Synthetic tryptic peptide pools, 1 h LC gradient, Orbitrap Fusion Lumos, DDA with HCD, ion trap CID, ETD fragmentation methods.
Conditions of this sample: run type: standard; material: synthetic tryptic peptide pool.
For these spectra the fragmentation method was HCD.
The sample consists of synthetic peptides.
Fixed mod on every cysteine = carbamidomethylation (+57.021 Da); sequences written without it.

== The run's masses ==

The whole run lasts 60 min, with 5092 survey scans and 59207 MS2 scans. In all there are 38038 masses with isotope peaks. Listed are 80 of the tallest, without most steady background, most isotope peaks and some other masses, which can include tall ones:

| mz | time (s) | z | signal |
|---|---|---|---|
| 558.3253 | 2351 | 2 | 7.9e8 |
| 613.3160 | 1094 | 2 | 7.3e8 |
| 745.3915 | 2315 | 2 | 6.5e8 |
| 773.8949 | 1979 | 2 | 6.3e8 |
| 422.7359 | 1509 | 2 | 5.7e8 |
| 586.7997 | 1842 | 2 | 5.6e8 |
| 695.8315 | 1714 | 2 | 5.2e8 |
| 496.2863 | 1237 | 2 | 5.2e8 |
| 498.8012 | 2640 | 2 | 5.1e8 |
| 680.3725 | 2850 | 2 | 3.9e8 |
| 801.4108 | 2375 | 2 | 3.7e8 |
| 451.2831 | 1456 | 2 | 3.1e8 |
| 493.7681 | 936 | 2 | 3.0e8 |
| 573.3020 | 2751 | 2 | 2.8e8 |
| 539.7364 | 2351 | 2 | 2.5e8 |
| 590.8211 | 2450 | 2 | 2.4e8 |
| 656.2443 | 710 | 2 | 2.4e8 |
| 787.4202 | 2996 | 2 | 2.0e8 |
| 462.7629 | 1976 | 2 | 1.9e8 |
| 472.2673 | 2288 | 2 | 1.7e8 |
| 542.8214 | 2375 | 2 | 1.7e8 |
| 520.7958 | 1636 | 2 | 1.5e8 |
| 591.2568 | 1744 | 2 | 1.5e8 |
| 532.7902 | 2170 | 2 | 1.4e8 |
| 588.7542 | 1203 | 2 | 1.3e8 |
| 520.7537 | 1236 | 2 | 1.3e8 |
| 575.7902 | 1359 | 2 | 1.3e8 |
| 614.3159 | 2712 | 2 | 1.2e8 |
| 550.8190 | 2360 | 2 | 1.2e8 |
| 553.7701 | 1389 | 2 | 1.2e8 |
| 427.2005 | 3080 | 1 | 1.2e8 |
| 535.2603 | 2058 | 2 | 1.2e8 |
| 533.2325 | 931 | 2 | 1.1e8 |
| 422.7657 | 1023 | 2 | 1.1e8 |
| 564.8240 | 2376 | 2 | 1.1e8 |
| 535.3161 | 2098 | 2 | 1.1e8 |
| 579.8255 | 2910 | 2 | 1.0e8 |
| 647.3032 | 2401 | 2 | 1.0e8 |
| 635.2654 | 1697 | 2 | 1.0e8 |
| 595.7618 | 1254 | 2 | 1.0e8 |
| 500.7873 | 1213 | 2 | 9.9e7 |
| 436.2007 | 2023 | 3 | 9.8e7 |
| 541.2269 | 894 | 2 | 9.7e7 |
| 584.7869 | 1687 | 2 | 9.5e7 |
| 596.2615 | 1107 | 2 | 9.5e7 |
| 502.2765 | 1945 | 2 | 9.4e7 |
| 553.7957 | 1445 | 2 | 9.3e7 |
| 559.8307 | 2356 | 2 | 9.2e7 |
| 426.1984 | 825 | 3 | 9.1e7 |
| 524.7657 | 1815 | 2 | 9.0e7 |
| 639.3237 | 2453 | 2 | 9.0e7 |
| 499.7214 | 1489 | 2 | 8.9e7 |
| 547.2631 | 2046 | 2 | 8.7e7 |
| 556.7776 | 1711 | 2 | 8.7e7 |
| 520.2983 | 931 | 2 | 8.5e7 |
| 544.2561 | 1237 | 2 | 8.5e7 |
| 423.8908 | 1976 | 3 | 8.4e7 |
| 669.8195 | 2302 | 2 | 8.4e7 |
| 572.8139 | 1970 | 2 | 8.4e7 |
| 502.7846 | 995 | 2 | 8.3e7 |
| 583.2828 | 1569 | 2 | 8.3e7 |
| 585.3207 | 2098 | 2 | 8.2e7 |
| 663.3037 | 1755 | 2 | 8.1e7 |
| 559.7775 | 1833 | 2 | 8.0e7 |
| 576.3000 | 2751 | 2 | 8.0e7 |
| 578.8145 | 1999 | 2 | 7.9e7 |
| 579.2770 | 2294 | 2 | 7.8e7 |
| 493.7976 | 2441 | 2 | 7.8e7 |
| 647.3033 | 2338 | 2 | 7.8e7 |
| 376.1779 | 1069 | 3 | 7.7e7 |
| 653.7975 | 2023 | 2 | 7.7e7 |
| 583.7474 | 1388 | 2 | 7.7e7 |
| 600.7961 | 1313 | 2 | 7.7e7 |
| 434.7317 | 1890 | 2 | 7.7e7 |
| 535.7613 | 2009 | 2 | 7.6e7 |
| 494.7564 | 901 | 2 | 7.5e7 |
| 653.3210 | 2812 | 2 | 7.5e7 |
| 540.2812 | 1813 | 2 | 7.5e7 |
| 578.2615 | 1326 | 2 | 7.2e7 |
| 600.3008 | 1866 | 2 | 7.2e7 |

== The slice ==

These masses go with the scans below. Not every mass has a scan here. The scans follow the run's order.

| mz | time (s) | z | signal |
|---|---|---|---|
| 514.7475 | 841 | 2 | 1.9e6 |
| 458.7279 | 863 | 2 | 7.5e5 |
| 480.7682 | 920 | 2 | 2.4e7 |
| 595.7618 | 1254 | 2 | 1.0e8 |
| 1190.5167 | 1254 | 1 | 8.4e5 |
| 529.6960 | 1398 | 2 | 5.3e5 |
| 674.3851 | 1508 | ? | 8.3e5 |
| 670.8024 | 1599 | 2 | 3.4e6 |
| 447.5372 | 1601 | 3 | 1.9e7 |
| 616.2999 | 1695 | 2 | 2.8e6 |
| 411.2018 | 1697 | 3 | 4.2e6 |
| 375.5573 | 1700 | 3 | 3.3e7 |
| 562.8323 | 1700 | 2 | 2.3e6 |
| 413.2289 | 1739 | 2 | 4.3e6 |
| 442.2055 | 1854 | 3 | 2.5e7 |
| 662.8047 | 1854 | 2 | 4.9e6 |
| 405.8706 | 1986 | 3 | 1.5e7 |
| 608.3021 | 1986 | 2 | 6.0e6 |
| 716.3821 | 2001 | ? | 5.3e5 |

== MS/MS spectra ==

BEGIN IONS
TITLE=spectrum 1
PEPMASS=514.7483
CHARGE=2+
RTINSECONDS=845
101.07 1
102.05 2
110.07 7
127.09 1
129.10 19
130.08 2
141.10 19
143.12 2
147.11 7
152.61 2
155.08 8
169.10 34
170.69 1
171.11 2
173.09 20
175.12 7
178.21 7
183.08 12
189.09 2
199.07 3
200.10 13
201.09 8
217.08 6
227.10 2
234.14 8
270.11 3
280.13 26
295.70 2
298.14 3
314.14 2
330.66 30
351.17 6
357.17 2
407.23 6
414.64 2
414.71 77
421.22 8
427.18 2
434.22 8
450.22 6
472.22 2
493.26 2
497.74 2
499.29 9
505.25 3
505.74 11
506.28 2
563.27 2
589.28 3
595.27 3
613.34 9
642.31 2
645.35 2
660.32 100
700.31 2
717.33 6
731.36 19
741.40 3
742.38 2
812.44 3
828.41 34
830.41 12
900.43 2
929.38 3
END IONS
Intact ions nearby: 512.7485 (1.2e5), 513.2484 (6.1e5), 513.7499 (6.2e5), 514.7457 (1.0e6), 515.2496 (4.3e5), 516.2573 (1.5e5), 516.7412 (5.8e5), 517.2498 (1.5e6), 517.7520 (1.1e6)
Ion assignments:
* 147.11 = y1
* 234.14 = y2
* 434.22 = y4
* 563.27 = y5
* 660.32 = y6
* 330.66 = y6^2+
* 731.36 = y7
* 828.41 = y8
* 414.71 = y8^2+
* 450.22 = y9^2+
* 201.09 = b2
* 298.14 = b3
* 595.27 = b6
* 129.10 = y1-18
* 130.08 = y1-17
* 642.31 = y6-18
* 357.17 = y7-18^2+
* 183.08 = b2-18
* 280.13 = b3-18
* 351.17 = b4-18
* 102.05 = a1
* 173.09 = a2
* 505.74 = prec-18^2+
* 141.10 = int AP-28
* 169.10 = int AP
* 189.09 = int ES-28
* 199.07 = int ES-18
* 217.08 = int ES
* 227.10 = int PE
* 427.18 = int PEAE
Matches:
* EAPAPEAESK (prob. 99%)

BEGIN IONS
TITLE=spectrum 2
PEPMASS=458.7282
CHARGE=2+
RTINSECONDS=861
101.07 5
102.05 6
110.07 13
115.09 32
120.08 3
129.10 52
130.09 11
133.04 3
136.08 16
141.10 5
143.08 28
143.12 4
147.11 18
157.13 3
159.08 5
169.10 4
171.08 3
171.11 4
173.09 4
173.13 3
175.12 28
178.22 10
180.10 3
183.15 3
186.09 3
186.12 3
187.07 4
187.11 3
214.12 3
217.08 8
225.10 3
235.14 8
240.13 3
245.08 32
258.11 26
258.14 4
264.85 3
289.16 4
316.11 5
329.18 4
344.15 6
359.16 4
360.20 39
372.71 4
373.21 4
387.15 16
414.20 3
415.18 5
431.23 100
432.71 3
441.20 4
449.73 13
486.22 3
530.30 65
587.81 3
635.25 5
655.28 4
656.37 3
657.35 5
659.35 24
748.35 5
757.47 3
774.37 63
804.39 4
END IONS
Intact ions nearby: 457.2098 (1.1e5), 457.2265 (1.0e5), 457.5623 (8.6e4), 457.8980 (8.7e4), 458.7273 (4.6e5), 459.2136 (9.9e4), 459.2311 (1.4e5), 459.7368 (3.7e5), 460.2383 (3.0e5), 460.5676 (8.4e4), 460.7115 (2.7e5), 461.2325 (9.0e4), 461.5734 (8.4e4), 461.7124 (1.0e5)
Ion assignments:
* 175.12 = y1
* 360.20 = y4
* 431.23 = y5
* 530.30 = y6
* 659.35 = y7
* 774.37 = y8
* 143.08 = b2
* 258.11 = b3
* 387.15 = b4
* 486.22 = b5
* 414.20 = y5-17
* 115.09 = a2
* 359.16 = a4
* 143.12 = int VA-28
* 159.08 = int AD-28
* 171.11 = int VA
* 186.09 = int AGG
* 187.07 = int AD
* 217.08 = int DE-28
* 245.08 = int DE
* 316.11 = int ADE
* 344.15 = int DEV
* 415.18 = int ADEV
* 102.05 = immonium E
Matches:
* AADEVAGGAR (prob. 99%)

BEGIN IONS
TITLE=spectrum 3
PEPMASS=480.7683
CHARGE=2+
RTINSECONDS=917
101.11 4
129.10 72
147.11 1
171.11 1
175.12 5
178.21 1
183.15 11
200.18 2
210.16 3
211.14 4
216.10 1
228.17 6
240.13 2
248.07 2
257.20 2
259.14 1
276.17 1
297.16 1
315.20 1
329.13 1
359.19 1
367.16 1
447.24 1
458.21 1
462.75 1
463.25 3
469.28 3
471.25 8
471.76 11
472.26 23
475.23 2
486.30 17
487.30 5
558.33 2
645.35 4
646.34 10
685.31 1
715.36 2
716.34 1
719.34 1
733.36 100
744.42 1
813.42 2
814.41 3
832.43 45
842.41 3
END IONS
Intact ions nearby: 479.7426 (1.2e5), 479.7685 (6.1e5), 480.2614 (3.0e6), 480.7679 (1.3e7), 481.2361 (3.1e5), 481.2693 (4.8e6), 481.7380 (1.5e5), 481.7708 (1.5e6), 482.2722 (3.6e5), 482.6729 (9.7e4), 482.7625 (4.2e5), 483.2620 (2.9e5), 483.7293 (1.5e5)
Ion assignments:
* 175.12 = y1
* 276.17 = y2
* 486.30 = y4
* 646.34 = y5
* 733.36 = y6
* 832.43 = y7
* 228.17 = b2
* 315.20 = b3
* 475.23 = b4
* 259.14 = y2-17
* 469.28 = y4-17
* 715.36 = y6-18
* 716.34 = y6-17
* 210.16 = b2-18
* 211.14 = b2-17
* 458.21 = b4-17
* 101.11 = a1
* 200.18 = a2
* 447.24 = a4
* 471.76 = prec-18^2+
* 472.26 = prec-17^2+
* 248.07 = int SC
* 487.30 = y4 M+1
Matches:
* KVSCPLTR (prob. 99%)

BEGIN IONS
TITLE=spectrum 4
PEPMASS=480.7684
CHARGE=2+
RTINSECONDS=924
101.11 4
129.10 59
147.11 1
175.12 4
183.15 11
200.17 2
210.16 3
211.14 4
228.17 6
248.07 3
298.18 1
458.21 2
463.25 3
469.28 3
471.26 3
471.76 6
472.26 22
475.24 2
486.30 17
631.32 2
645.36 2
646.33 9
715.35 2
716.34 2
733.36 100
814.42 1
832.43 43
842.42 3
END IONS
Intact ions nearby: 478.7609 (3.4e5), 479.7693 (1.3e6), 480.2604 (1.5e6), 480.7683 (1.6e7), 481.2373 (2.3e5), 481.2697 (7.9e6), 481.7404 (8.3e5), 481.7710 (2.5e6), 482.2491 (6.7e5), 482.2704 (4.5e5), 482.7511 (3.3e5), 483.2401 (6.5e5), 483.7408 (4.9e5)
The same precursor as scan 3 and at about the same time. Recurring here: that scan's b2, b4, y1, y4, y5, y6 and y7.
Ion assignments:
* 175.12 = y1
* 486.30 = y4
* 646.33 = y5
* 733.36 = y6
* 832.43 = y7
* 228.17 = b2
* 475.24 = b4
* 469.28 = y4-17
* 715.35 = y6-18
* 716.34 = y6-17
* 814.42 = y7-18
* 210.16 = b2-18
* 211.14 = b2-17
* 298.18 = b3-17
* 458.21 = b4-17
* 101.11 = a1
* 200.17 = a2
* 471.76 = prec-18^2+
* 472.26 = prec-17^2+
* 248.07 = int SC
Matches:
* KVSCPLTR (prob. 99%)

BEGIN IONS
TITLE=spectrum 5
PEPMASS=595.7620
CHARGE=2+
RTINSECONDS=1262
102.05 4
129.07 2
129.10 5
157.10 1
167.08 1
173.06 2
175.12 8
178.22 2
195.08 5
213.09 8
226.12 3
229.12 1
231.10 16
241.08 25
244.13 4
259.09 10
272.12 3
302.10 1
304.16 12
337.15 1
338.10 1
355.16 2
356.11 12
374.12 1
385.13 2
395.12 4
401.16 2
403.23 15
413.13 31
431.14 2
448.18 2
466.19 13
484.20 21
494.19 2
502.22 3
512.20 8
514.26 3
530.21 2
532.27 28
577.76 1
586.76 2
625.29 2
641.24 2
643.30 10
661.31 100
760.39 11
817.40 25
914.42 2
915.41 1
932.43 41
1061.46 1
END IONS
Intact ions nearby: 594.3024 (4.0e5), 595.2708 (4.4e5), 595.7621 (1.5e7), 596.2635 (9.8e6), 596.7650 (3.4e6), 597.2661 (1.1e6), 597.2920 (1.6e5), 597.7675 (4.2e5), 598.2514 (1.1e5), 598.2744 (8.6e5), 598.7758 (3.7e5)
Ion assignments:
* 175.12 = y1
* 304.16 = y2
* 403.23 = y3
* 532.27 = y4
* 661.31 = y5
* 760.39 = y6
* 817.40 = y7
* 932.43 = y8
* 1061.46 = y9
* 259.09 = b2
* 374.12 = b3
* 431.14 = b4
* 530.21 = b5
* 514.26 = y4-18
* 643.30 = y5-18
* 914.42 = y8-18
* 915.41 = y8-17
* 241.08 = b2-18
* 356.11 = b3-18
* 413.13 = b4-18
* 512.20 = b5-18
* 641.24 = b6-18
* 102.05 = a1
* 231.10 = a2
* 502.22 = a5
* 586.76 = prec-18^2+
* 129.10 = int GV-28
* 157.10 = int GV
* 173.06 = int DG
* 229.12 = int VE
* 272.12 = int DGV
* 302.10 = int EDG
* 401.16 = int EDGV
Matches:
* EEDGVEEVER (prob. 99%)

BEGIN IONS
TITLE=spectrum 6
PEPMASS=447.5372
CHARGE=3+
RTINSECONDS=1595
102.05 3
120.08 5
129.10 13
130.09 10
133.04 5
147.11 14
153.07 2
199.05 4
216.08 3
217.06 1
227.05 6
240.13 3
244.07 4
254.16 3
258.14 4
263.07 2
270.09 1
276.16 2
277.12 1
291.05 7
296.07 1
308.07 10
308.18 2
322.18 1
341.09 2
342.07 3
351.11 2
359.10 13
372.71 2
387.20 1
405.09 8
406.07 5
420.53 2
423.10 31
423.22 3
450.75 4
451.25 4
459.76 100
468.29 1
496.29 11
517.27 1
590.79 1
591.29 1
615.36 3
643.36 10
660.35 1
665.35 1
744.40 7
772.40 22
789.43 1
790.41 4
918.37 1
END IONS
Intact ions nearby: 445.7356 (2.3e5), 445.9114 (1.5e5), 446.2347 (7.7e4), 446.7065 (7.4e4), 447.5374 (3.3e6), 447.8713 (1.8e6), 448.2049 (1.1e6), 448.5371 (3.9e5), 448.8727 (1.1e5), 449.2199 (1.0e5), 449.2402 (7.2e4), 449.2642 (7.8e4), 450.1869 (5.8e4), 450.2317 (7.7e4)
Ion assignments:
* 147.11 = y1
* 276.16 = y2
* 423.22 = y3
* 665.35 = y5
* 459.76 = y7^2+
* 517.27 = y8^2+
* 590.79 = y9^2+
* 308.07 = b2
* 423.10 = b3
* 918.37 = b7
* 129.10 = y1-18
* 130.09 = y1-17
* 258.14 = y2-18
* 450.75 = y7-18^2+
* 451.25 = y7-17^2+
* 244.07 = b2-64
* 359.10 = b3-64
* 405.09 = b3-18
* 133.04 = a1
* 254.16 = int PR
* 263.07 = int M[Oxidation]D
* 277.12 = int EF
* 496.29 = int PRLE
* 643.36 = int PRLEF
* 772.40 = int PRLEFE
* 102.05 = immonium E
* 120.08 = immonium F
* 591.29 = y9^2+ M+1
Matches:
* CM[Oxidation]DPRLEFEK (prob. 99%)

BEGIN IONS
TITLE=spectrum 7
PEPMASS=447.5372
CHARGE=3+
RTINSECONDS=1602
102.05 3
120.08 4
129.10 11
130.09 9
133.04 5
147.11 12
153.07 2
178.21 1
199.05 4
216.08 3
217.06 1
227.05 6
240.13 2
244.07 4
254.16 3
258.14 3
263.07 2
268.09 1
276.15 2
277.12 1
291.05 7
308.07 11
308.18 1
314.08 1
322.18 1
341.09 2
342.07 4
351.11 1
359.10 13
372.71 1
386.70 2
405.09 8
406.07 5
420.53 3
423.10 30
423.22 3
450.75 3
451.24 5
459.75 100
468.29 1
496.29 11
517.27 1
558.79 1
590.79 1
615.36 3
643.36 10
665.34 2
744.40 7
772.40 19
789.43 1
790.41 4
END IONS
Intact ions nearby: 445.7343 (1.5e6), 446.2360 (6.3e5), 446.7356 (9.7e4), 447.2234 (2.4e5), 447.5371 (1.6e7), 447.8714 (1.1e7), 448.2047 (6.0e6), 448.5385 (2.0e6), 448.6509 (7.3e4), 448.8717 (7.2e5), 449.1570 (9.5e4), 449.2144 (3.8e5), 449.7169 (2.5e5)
The same precursor as scan 6 and at about the same time. Recurring here: that scan's b3, y1, y2, y3, y5, y7^2+, y8^2+ and y9^2+.
Ion assignments:
* 147.11 = y1
* 276.15 = y2
* 423.22 = y3
* 665.34 = y5
* 459.75 = y7^2+
* 517.27 = y8^2+
* 590.79 = y9^2+
* 308.07 = b2
* 423.10 = b3
* 129.10 = y1-18
* 130.09 = y1-17
* 258.14 = y2-18
* 450.75 = y7-18^2+
* 451.24 = y7-17^2+
* 558.79 = y9-64^2+
* 244.07 = b2-64
* 359.10 = b3-64
* 405.09 = b3-18
* 133.04 = a1
* 254.16 = int PR
* 263.07 = int M[Oxidation]D
* 277.12 = int EF
* 496.29 = int PRLE
* 643.36 = int PRLEF
* 772.40 = int PRLEFE
* 102.05 = immonium E
* 120.08 = immonium F
Matches:
* CM[Oxidation]DPRLEFEK (prob. 99%)

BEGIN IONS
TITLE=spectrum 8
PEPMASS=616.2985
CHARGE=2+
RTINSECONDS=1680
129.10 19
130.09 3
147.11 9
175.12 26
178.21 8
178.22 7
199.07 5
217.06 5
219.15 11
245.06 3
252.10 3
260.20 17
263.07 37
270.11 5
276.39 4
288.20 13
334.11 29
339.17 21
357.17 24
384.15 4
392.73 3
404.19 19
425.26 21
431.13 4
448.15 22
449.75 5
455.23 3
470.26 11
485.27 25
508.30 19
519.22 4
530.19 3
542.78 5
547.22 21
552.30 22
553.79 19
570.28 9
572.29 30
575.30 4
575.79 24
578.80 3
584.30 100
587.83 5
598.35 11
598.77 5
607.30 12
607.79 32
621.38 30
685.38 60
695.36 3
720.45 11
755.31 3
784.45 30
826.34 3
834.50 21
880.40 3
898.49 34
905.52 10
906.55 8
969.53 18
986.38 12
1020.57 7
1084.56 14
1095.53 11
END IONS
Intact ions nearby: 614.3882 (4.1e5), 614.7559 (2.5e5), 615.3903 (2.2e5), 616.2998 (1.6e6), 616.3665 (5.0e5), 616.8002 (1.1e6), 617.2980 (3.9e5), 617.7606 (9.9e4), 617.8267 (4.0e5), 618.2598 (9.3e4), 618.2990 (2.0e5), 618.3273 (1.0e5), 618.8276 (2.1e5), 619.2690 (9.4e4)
Ion assignments:
* 175.12 = y1
* 288.20 = y2
* 425.26 = y3
* 572.29 = y4
* 685.38 = y5
* 784.45 = y6
* 392.73 = y6^2+
* 898.49 = y7
* 449.75 = y7^2+
* 969.53 = y8
* 485.27 = y8^2+
* 1084.56 = y9
* 542.78 = y9^2+
* 263.07 = b2
* 334.11 = b3
* 448.15 = b4
* 547.22 = b5
* 508.30 = y4-64
* 621.38 = y5-64
* 720.45 = y6-64
* 834.50 = y7-64
* 905.52 = y8-64
* 199.07 = b2-64
* 245.06 = b2-18
* 270.11 = b3-64
* 384.15 = b4-64
* 431.13 = b4-17
* 530.19 = b5-17
* 880.40 = b8-64
* 519.22 = a5
* 584.30 = prec-64^2+
* 607.30 = prec-18^2+
* 607.79 = prec-17^2+
Matches:
* M[Oxidation]DANVLM[Oxidation]HLR (prob. 99%)

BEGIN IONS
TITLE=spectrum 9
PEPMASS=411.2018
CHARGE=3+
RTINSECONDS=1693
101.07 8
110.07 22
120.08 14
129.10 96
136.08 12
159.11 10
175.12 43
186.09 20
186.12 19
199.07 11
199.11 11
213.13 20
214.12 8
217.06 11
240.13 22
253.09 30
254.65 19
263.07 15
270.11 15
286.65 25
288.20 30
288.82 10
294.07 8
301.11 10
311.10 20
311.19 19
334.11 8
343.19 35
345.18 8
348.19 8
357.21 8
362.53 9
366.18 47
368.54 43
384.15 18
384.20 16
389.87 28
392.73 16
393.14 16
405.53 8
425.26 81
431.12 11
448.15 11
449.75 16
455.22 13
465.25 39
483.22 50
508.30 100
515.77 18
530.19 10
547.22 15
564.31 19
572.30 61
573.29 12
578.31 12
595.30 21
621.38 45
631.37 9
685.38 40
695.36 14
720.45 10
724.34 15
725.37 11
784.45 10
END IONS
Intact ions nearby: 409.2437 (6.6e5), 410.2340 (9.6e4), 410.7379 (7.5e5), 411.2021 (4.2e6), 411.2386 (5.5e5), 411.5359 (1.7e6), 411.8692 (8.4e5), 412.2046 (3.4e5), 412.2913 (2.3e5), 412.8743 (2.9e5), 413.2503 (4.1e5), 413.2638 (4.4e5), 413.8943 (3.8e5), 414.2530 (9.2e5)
The same neutral mass as scan 8, at another charge and at about the same time. Recurring here: scan 8's y1, y2, y3, y4, y5, y6, y6^2+ and y7^2+.
Ion assignments:
* 175.12 = y1
* 288.20 = y2
* 425.26 = y3
* 213.13 = y3^2+
* 572.30 = y4
* 286.65 = y4^2+
* 685.38 = y5
* 343.19 = y5^2+
* 784.45 = y6
* 392.73 = y6^2+
* 449.75 = y7^2+
* 263.07 = b2
* 334.11 = b3
* 448.15 = b4
* 547.22 = b5
* 508.30 = y4-64
* 254.65 = y4-64^2+
* 621.38 = y5-64
* 311.19 = y5-64^2+
* 720.45 = y6-64
* 199.07 = b2-64
* 270.11 = b3-64
* 384.15 = b4-64
* 431.12 = b4-17
* 483.22 = b5-64
* 530.19 = b5-17
* 389.87 = prec-64^3+
* 405.53 = prec-17^3+
* 301.11 = int DAN
* 110.07 = immonium H
Matches:
* M[Oxidation]DANVLM[Oxidation]HLR (prob. 99%)

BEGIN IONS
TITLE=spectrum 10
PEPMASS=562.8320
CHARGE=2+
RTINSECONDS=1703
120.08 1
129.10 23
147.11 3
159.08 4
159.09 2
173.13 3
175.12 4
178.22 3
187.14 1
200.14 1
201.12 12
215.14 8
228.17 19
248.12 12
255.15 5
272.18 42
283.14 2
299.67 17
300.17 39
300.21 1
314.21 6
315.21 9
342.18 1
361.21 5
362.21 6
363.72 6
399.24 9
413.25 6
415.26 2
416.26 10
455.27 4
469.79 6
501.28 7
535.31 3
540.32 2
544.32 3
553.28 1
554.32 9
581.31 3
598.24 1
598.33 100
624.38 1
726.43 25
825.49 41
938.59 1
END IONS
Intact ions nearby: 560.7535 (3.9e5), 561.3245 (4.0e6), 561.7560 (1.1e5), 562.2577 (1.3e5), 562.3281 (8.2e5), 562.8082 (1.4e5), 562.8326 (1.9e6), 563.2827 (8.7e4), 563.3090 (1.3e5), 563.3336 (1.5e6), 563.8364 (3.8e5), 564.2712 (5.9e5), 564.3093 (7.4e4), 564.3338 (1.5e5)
Ion assignments:
* 175.12 = y1
* 501.28 = y5
* 598.33 = y6
* 299.67 = y6^2+
* 726.43 = y7
* 363.72 = y7^2+
* 825.49 = y8
* 413.25 = y8^2+
* 469.79 = y9^2+
* 300.17 = b2
* 399.24 = b3
* 581.31 = y6-17
* 272.18 = a2
* 554.32 = prec-17^2+
* 159.08 = int AS
* 228.17 = int VK
* 159.09 = immonium W
Matches:
* WIVKPPASAR (prob. 99%)

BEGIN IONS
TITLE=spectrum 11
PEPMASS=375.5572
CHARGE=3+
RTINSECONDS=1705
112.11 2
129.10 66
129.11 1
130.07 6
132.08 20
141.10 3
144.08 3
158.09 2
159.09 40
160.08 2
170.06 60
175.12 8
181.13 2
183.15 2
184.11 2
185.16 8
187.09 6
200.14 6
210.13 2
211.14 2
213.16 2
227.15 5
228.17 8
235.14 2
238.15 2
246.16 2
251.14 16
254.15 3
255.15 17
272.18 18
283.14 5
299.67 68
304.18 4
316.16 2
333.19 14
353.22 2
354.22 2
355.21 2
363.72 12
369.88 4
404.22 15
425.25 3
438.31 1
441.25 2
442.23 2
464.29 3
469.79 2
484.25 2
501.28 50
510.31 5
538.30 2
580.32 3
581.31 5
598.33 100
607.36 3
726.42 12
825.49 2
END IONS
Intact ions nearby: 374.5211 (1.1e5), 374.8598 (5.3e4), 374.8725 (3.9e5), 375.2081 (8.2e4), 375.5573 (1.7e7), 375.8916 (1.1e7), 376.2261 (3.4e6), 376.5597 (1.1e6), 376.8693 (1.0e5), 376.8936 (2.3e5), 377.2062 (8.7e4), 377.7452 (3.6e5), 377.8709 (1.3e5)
Same neutral mass as scan 10, at another charge and at about the same time. Shared peaks include that scan's y1, y5, y6, y6^2+, y7, y7^2+, y8 and y9^2+.
Ion assignments:
* 175.12 = y1
* 246.16 = y2
* 333.19 = y3
* 404.22 = y4
* 501.28 = y5
* 251.14 = y5^2+
* 598.33 = y6
* 299.67 = y6^2+
* 726.42 = y7
* 363.72 = y7^2+
* 825.49 = y8
* 469.79 = y9^2+
* 158.09 = y1-17
* 316.16 = y3-17
* 484.25 = y5-17
* 580.32 = y6-18
* 581.31 = y6-17
* 510.31 = b4-17
* 607.36 = b5-17
* 304.18 = b5-17^2+
* 272.18 = a2
* 369.88 = prec-17^3+
* 185.16 = int IV-28
* 213.16 = int IV
* 228.17 = int VK
* 438.31 = int IVKP
* 129.11 = immonium R
* 159.09 = immonium W
Matches:
* WIVKPPASAR (prob. 99%)

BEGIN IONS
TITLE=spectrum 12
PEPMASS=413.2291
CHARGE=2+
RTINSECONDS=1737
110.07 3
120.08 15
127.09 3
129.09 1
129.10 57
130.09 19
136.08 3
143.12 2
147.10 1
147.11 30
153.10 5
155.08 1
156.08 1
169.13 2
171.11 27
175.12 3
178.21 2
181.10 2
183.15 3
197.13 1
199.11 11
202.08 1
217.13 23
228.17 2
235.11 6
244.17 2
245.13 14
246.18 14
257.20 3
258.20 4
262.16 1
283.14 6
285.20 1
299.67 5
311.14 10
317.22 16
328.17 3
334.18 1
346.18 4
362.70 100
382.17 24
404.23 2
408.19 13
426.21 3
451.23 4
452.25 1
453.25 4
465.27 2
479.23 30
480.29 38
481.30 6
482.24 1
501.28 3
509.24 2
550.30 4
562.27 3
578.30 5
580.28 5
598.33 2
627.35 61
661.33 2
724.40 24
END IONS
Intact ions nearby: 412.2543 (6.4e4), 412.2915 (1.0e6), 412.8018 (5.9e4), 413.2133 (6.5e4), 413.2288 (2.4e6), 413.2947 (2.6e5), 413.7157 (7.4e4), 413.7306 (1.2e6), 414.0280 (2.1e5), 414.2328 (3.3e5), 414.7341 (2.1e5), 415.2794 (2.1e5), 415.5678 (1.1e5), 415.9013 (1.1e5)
Ion assignments:
* 147.11 = y1
* 246.18 = y2
* 317.22 = y3
* 480.29 = y4
* 627.35 = y5
* 724.40 = y6
* 362.70 = y6^2+
* 199.11 = b2
* 346.18 = b3
* 509.24 = b4
* 580.28 = b5
* 129.10 = y1-18
* 130.09 = y1-17
* 228.17 = y2-18
* 181.10 = b2-18
* 328.17 = b3-18
* 562.27 = b5-18
* 661.33 = b6-18
* 171.11 = a2
* 404.23 = prec-18^2+
* 217.13 = int PF-28
* 235.11 = int YA
* 245.13 = int PF
* 283.14 = int FY-28
* 311.14 = int FY
* 334.18 = int YAV
* 382.17 = int FYA
* 408.19 = int PFY
* 479.23 = int PFYA
* 578.30 = int PFYAV
* 120.08 = immonium F
* 136.08 = immonium Y
Matches:
* TPFYAVK (prob. 99%)

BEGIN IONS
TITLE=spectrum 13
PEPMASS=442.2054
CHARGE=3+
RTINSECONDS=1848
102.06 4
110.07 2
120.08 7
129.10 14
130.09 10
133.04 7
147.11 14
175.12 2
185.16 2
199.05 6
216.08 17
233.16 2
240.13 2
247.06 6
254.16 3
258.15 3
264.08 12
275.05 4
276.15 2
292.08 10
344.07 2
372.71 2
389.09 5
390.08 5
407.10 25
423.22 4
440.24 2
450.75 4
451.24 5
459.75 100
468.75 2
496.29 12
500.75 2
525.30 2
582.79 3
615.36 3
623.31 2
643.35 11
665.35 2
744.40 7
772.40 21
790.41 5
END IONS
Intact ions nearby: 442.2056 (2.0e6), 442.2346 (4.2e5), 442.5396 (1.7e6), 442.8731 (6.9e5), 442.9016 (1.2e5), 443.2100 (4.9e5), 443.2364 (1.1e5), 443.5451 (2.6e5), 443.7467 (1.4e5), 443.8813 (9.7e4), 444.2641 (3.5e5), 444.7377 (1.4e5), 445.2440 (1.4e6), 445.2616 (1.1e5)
Against scan 6, this peptide measures about 16.00 Da lighter. Recurring here: that scan's y1, y2, y3, y5 and y7^2+. Moved by the same mass, divided by the ion's charge: that scan's b2 to 292.08, b3 to 407.10, y9^2+ to 582.79.
Ion assignments:
* 147.11 = y1
* 276.15 = y2
* 423.22 = y3
* 665.35 = y5
* 459.75 = y7^2+
* 582.79 = y9^2+
* 292.08 = b2
* 407.10 = b3
* 129.10 = y1-18
* 130.09 = y1-17
* 258.15 = y2-18
* 450.75 = y7-18^2+
* 451.24 = y7-17^2+
* 389.09 = b3-18
* 133.04 = a1
* 264.08 = a2
* 254.16 = int PR
* 496.29 = int PRLE
* 643.35 = int PRLEF
* 772.40 = int PRLEFE
* 102.06 = immonium E
* 120.08 = immonium F
Matches:
* CMDPRLEFEK (prob. 99%)

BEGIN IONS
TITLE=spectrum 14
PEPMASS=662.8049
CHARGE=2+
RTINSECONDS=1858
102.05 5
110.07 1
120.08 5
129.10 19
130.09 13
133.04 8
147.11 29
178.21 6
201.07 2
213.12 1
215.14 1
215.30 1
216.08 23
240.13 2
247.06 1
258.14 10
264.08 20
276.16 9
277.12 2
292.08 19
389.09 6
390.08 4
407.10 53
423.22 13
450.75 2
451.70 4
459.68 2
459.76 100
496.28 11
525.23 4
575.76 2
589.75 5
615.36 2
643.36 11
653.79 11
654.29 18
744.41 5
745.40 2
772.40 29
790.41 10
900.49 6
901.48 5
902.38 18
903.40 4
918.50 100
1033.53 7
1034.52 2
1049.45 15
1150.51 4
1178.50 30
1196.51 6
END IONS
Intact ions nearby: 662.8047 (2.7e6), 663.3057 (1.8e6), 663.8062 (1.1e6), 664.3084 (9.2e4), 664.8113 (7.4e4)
Same neutral mass as scan 13, in a different charge state and at about the same time. The peaks in common include scan 13's b2, b3, y1, y2, y3 and y7^2+.
Ion assignments:
* 147.11 = y1
* 276.16 = y2
* 423.22 = y3
* 918.50 = y7
* 459.76 = y7^2+
* 1033.53 = y8
* 292.08 = b2
* 407.10 = b3
* 902.38 = b7
* 451.70 = b7^2+
* 1049.45 = b8
* 525.23 = b8^2+
* 1178.50 = b9
* 589.75 = b9^2+
* 129.10 = y1-18
* 130.09 = y1-17
* 258.14 = y2-18
* 900.49 = y7-18
* 901.48 = y7-17
* 450.75 = y7-18^2+
* 389.09 = b3-18
* 133.04 = a1
* 264.08 = a2
* 1150.51 = a9
* 654.29 = prec-17^2+
* 277.12 = int EF
* 496.28 = int PRLE
* 643.36 = int PRLEF
* 772.40 = int PRLEFE
* 102.05 = immonium E
* 120.08 = immonium F
* 1034.52 = y8 M+1
Matches:
* CMDPRLEFEK (prob. 99%)

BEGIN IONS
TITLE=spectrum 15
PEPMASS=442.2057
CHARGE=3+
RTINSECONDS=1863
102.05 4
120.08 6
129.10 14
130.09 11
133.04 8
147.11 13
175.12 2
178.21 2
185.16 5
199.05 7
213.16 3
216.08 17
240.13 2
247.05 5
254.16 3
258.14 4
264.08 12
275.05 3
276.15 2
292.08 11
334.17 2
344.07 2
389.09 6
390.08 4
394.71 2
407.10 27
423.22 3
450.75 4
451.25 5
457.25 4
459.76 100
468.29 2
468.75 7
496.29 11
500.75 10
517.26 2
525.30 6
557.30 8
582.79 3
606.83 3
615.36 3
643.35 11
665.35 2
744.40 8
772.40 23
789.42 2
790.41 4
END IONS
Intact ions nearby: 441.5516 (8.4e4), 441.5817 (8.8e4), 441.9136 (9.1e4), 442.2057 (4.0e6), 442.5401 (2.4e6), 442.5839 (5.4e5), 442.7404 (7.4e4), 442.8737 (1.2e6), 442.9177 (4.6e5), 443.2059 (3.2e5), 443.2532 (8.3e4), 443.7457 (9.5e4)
Same neutral mass as scan 14, in a different charge state and at about the same time. The peaks in common include that scan's b2, b3, y1, y2, y3 and y7^2+.
Ion assignments:
* 147.11 = y1
* 276.15 = y2
* 423.22 = y3
* 665.35 = y5
* 459.76 = y7^2+
* 517.26 = y8^2+
* 582.79 = y9^2+
* 292.08 = b2
* 407.10 = b3
* 129.10 = y1-18
* 130.09 = y1-17
* 258.14 = y2-18
* 450.75 = y7-18^2+
* 451.25 = y7-17^2+
* 389.09 = b3-18
* 133.04 = a1
* 264.08 = a2
* 254.16 = int PR
* 496.29 = int PRLE
* 643.35 = int PRLEF
* 772.40 = int PRLEFE
* 102.05 = immonium E
* 120.08 = immonium F
Matches:
* CMDPRLEFEK (prob. 99%)

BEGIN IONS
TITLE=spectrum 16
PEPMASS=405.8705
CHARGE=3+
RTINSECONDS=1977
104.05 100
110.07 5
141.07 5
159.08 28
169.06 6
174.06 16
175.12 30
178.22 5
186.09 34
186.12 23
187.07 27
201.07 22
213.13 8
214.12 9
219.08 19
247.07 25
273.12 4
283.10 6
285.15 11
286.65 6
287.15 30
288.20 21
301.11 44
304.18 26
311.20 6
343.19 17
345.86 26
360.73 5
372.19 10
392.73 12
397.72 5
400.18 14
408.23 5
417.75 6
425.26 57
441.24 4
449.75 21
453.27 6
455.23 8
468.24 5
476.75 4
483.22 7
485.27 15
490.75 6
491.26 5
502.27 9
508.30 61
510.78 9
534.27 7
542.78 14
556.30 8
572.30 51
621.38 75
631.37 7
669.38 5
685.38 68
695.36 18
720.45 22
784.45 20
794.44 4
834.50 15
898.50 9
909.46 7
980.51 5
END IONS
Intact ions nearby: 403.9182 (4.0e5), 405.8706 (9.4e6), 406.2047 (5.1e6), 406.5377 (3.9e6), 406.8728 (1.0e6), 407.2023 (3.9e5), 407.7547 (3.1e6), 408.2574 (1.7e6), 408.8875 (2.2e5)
Compared with scan 8, this peptide measures about 15.99 Da lighter. Shared peaks include that scan's y4, y5, y6, y6^2+, y7, y7^2+, y8^2+ and y9^2+. Shifted by that mass: scan 8's b2 to 247.07.
Ion assignments:
* 175.12 = y1
* 288.20 = y2
* 425.26 = y3
* 213.13 = y3^2+
* 572.30 = y4
* 286.65 = y4^2+
* 685.38 = y5
* 343.19 = y5^2+
* 784.45 = y6
* 392.73 = y6^2+
* 898.50 = y7
* 449.75 = y7^2+
* 485.27 = y8^2+
* 542.78 = y9^2+
* 247.07 = b2
* 408.23 = y3-17
* 508.30 = y4-64
* 621.38 = y5-64
* 311.20 = y5-64^2+
* 720.45 = y6-64
* 360.73 = y6-64^2+
* 834.50 = y7-64
* 417.75 = y7-64^2+
* 441.24 = y7-17^2+
* 453.27 = y8-64^2+
* 476.75 = y8-17^2+
* 510.78 = y9-64^2+
* 534.27 = y9-17^2+
* 219.08 = a2
* 159.08 = int DA-28
* 186.09 = int AN
* 186.12 = int NV-28
* 187.07 = int DA
* 214.12 = int NV
* 285.15 = int ANV
* 301.11 = int DAN
* 400.18 = int DANV
* 104.05 = immonium M
* 110.07 = immonium H
Matches:
* MDANVLM[Oxidation]HLR (prob. 99%)

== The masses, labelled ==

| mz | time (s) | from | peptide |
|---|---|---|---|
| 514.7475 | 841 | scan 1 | EAPAPEAESK |
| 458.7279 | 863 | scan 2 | AADEVAGGAR |
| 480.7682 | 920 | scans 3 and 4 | KVSCPLTR |
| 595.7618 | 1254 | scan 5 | EEDGVEEVER |
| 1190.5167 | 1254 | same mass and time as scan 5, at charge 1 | EEDGVEEVER |
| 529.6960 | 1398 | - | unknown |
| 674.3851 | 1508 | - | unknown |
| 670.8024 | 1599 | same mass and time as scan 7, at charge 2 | CM[Oxidation]DPRLEFEK |
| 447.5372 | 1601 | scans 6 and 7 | CM[Oxidation]DPRLEFEK |
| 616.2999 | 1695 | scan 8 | M[Oxidation]DANVLM[Oxidation]HLR |
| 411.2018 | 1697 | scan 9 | M[Oxidation]DANVLM[Oxidation]HLR |
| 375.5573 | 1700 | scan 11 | WIVKPPASAR |
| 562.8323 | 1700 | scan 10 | WIVKPPASAR |
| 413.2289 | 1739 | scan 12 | TPFYAVK |
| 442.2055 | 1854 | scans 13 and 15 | CMDPRLEFEK |
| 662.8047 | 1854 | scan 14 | CMDPRLEFEK |
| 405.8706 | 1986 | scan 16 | MDANVLM[Oxidation]HLR |
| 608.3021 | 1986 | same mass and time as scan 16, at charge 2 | MDANVLM[Oxidation]HLR |
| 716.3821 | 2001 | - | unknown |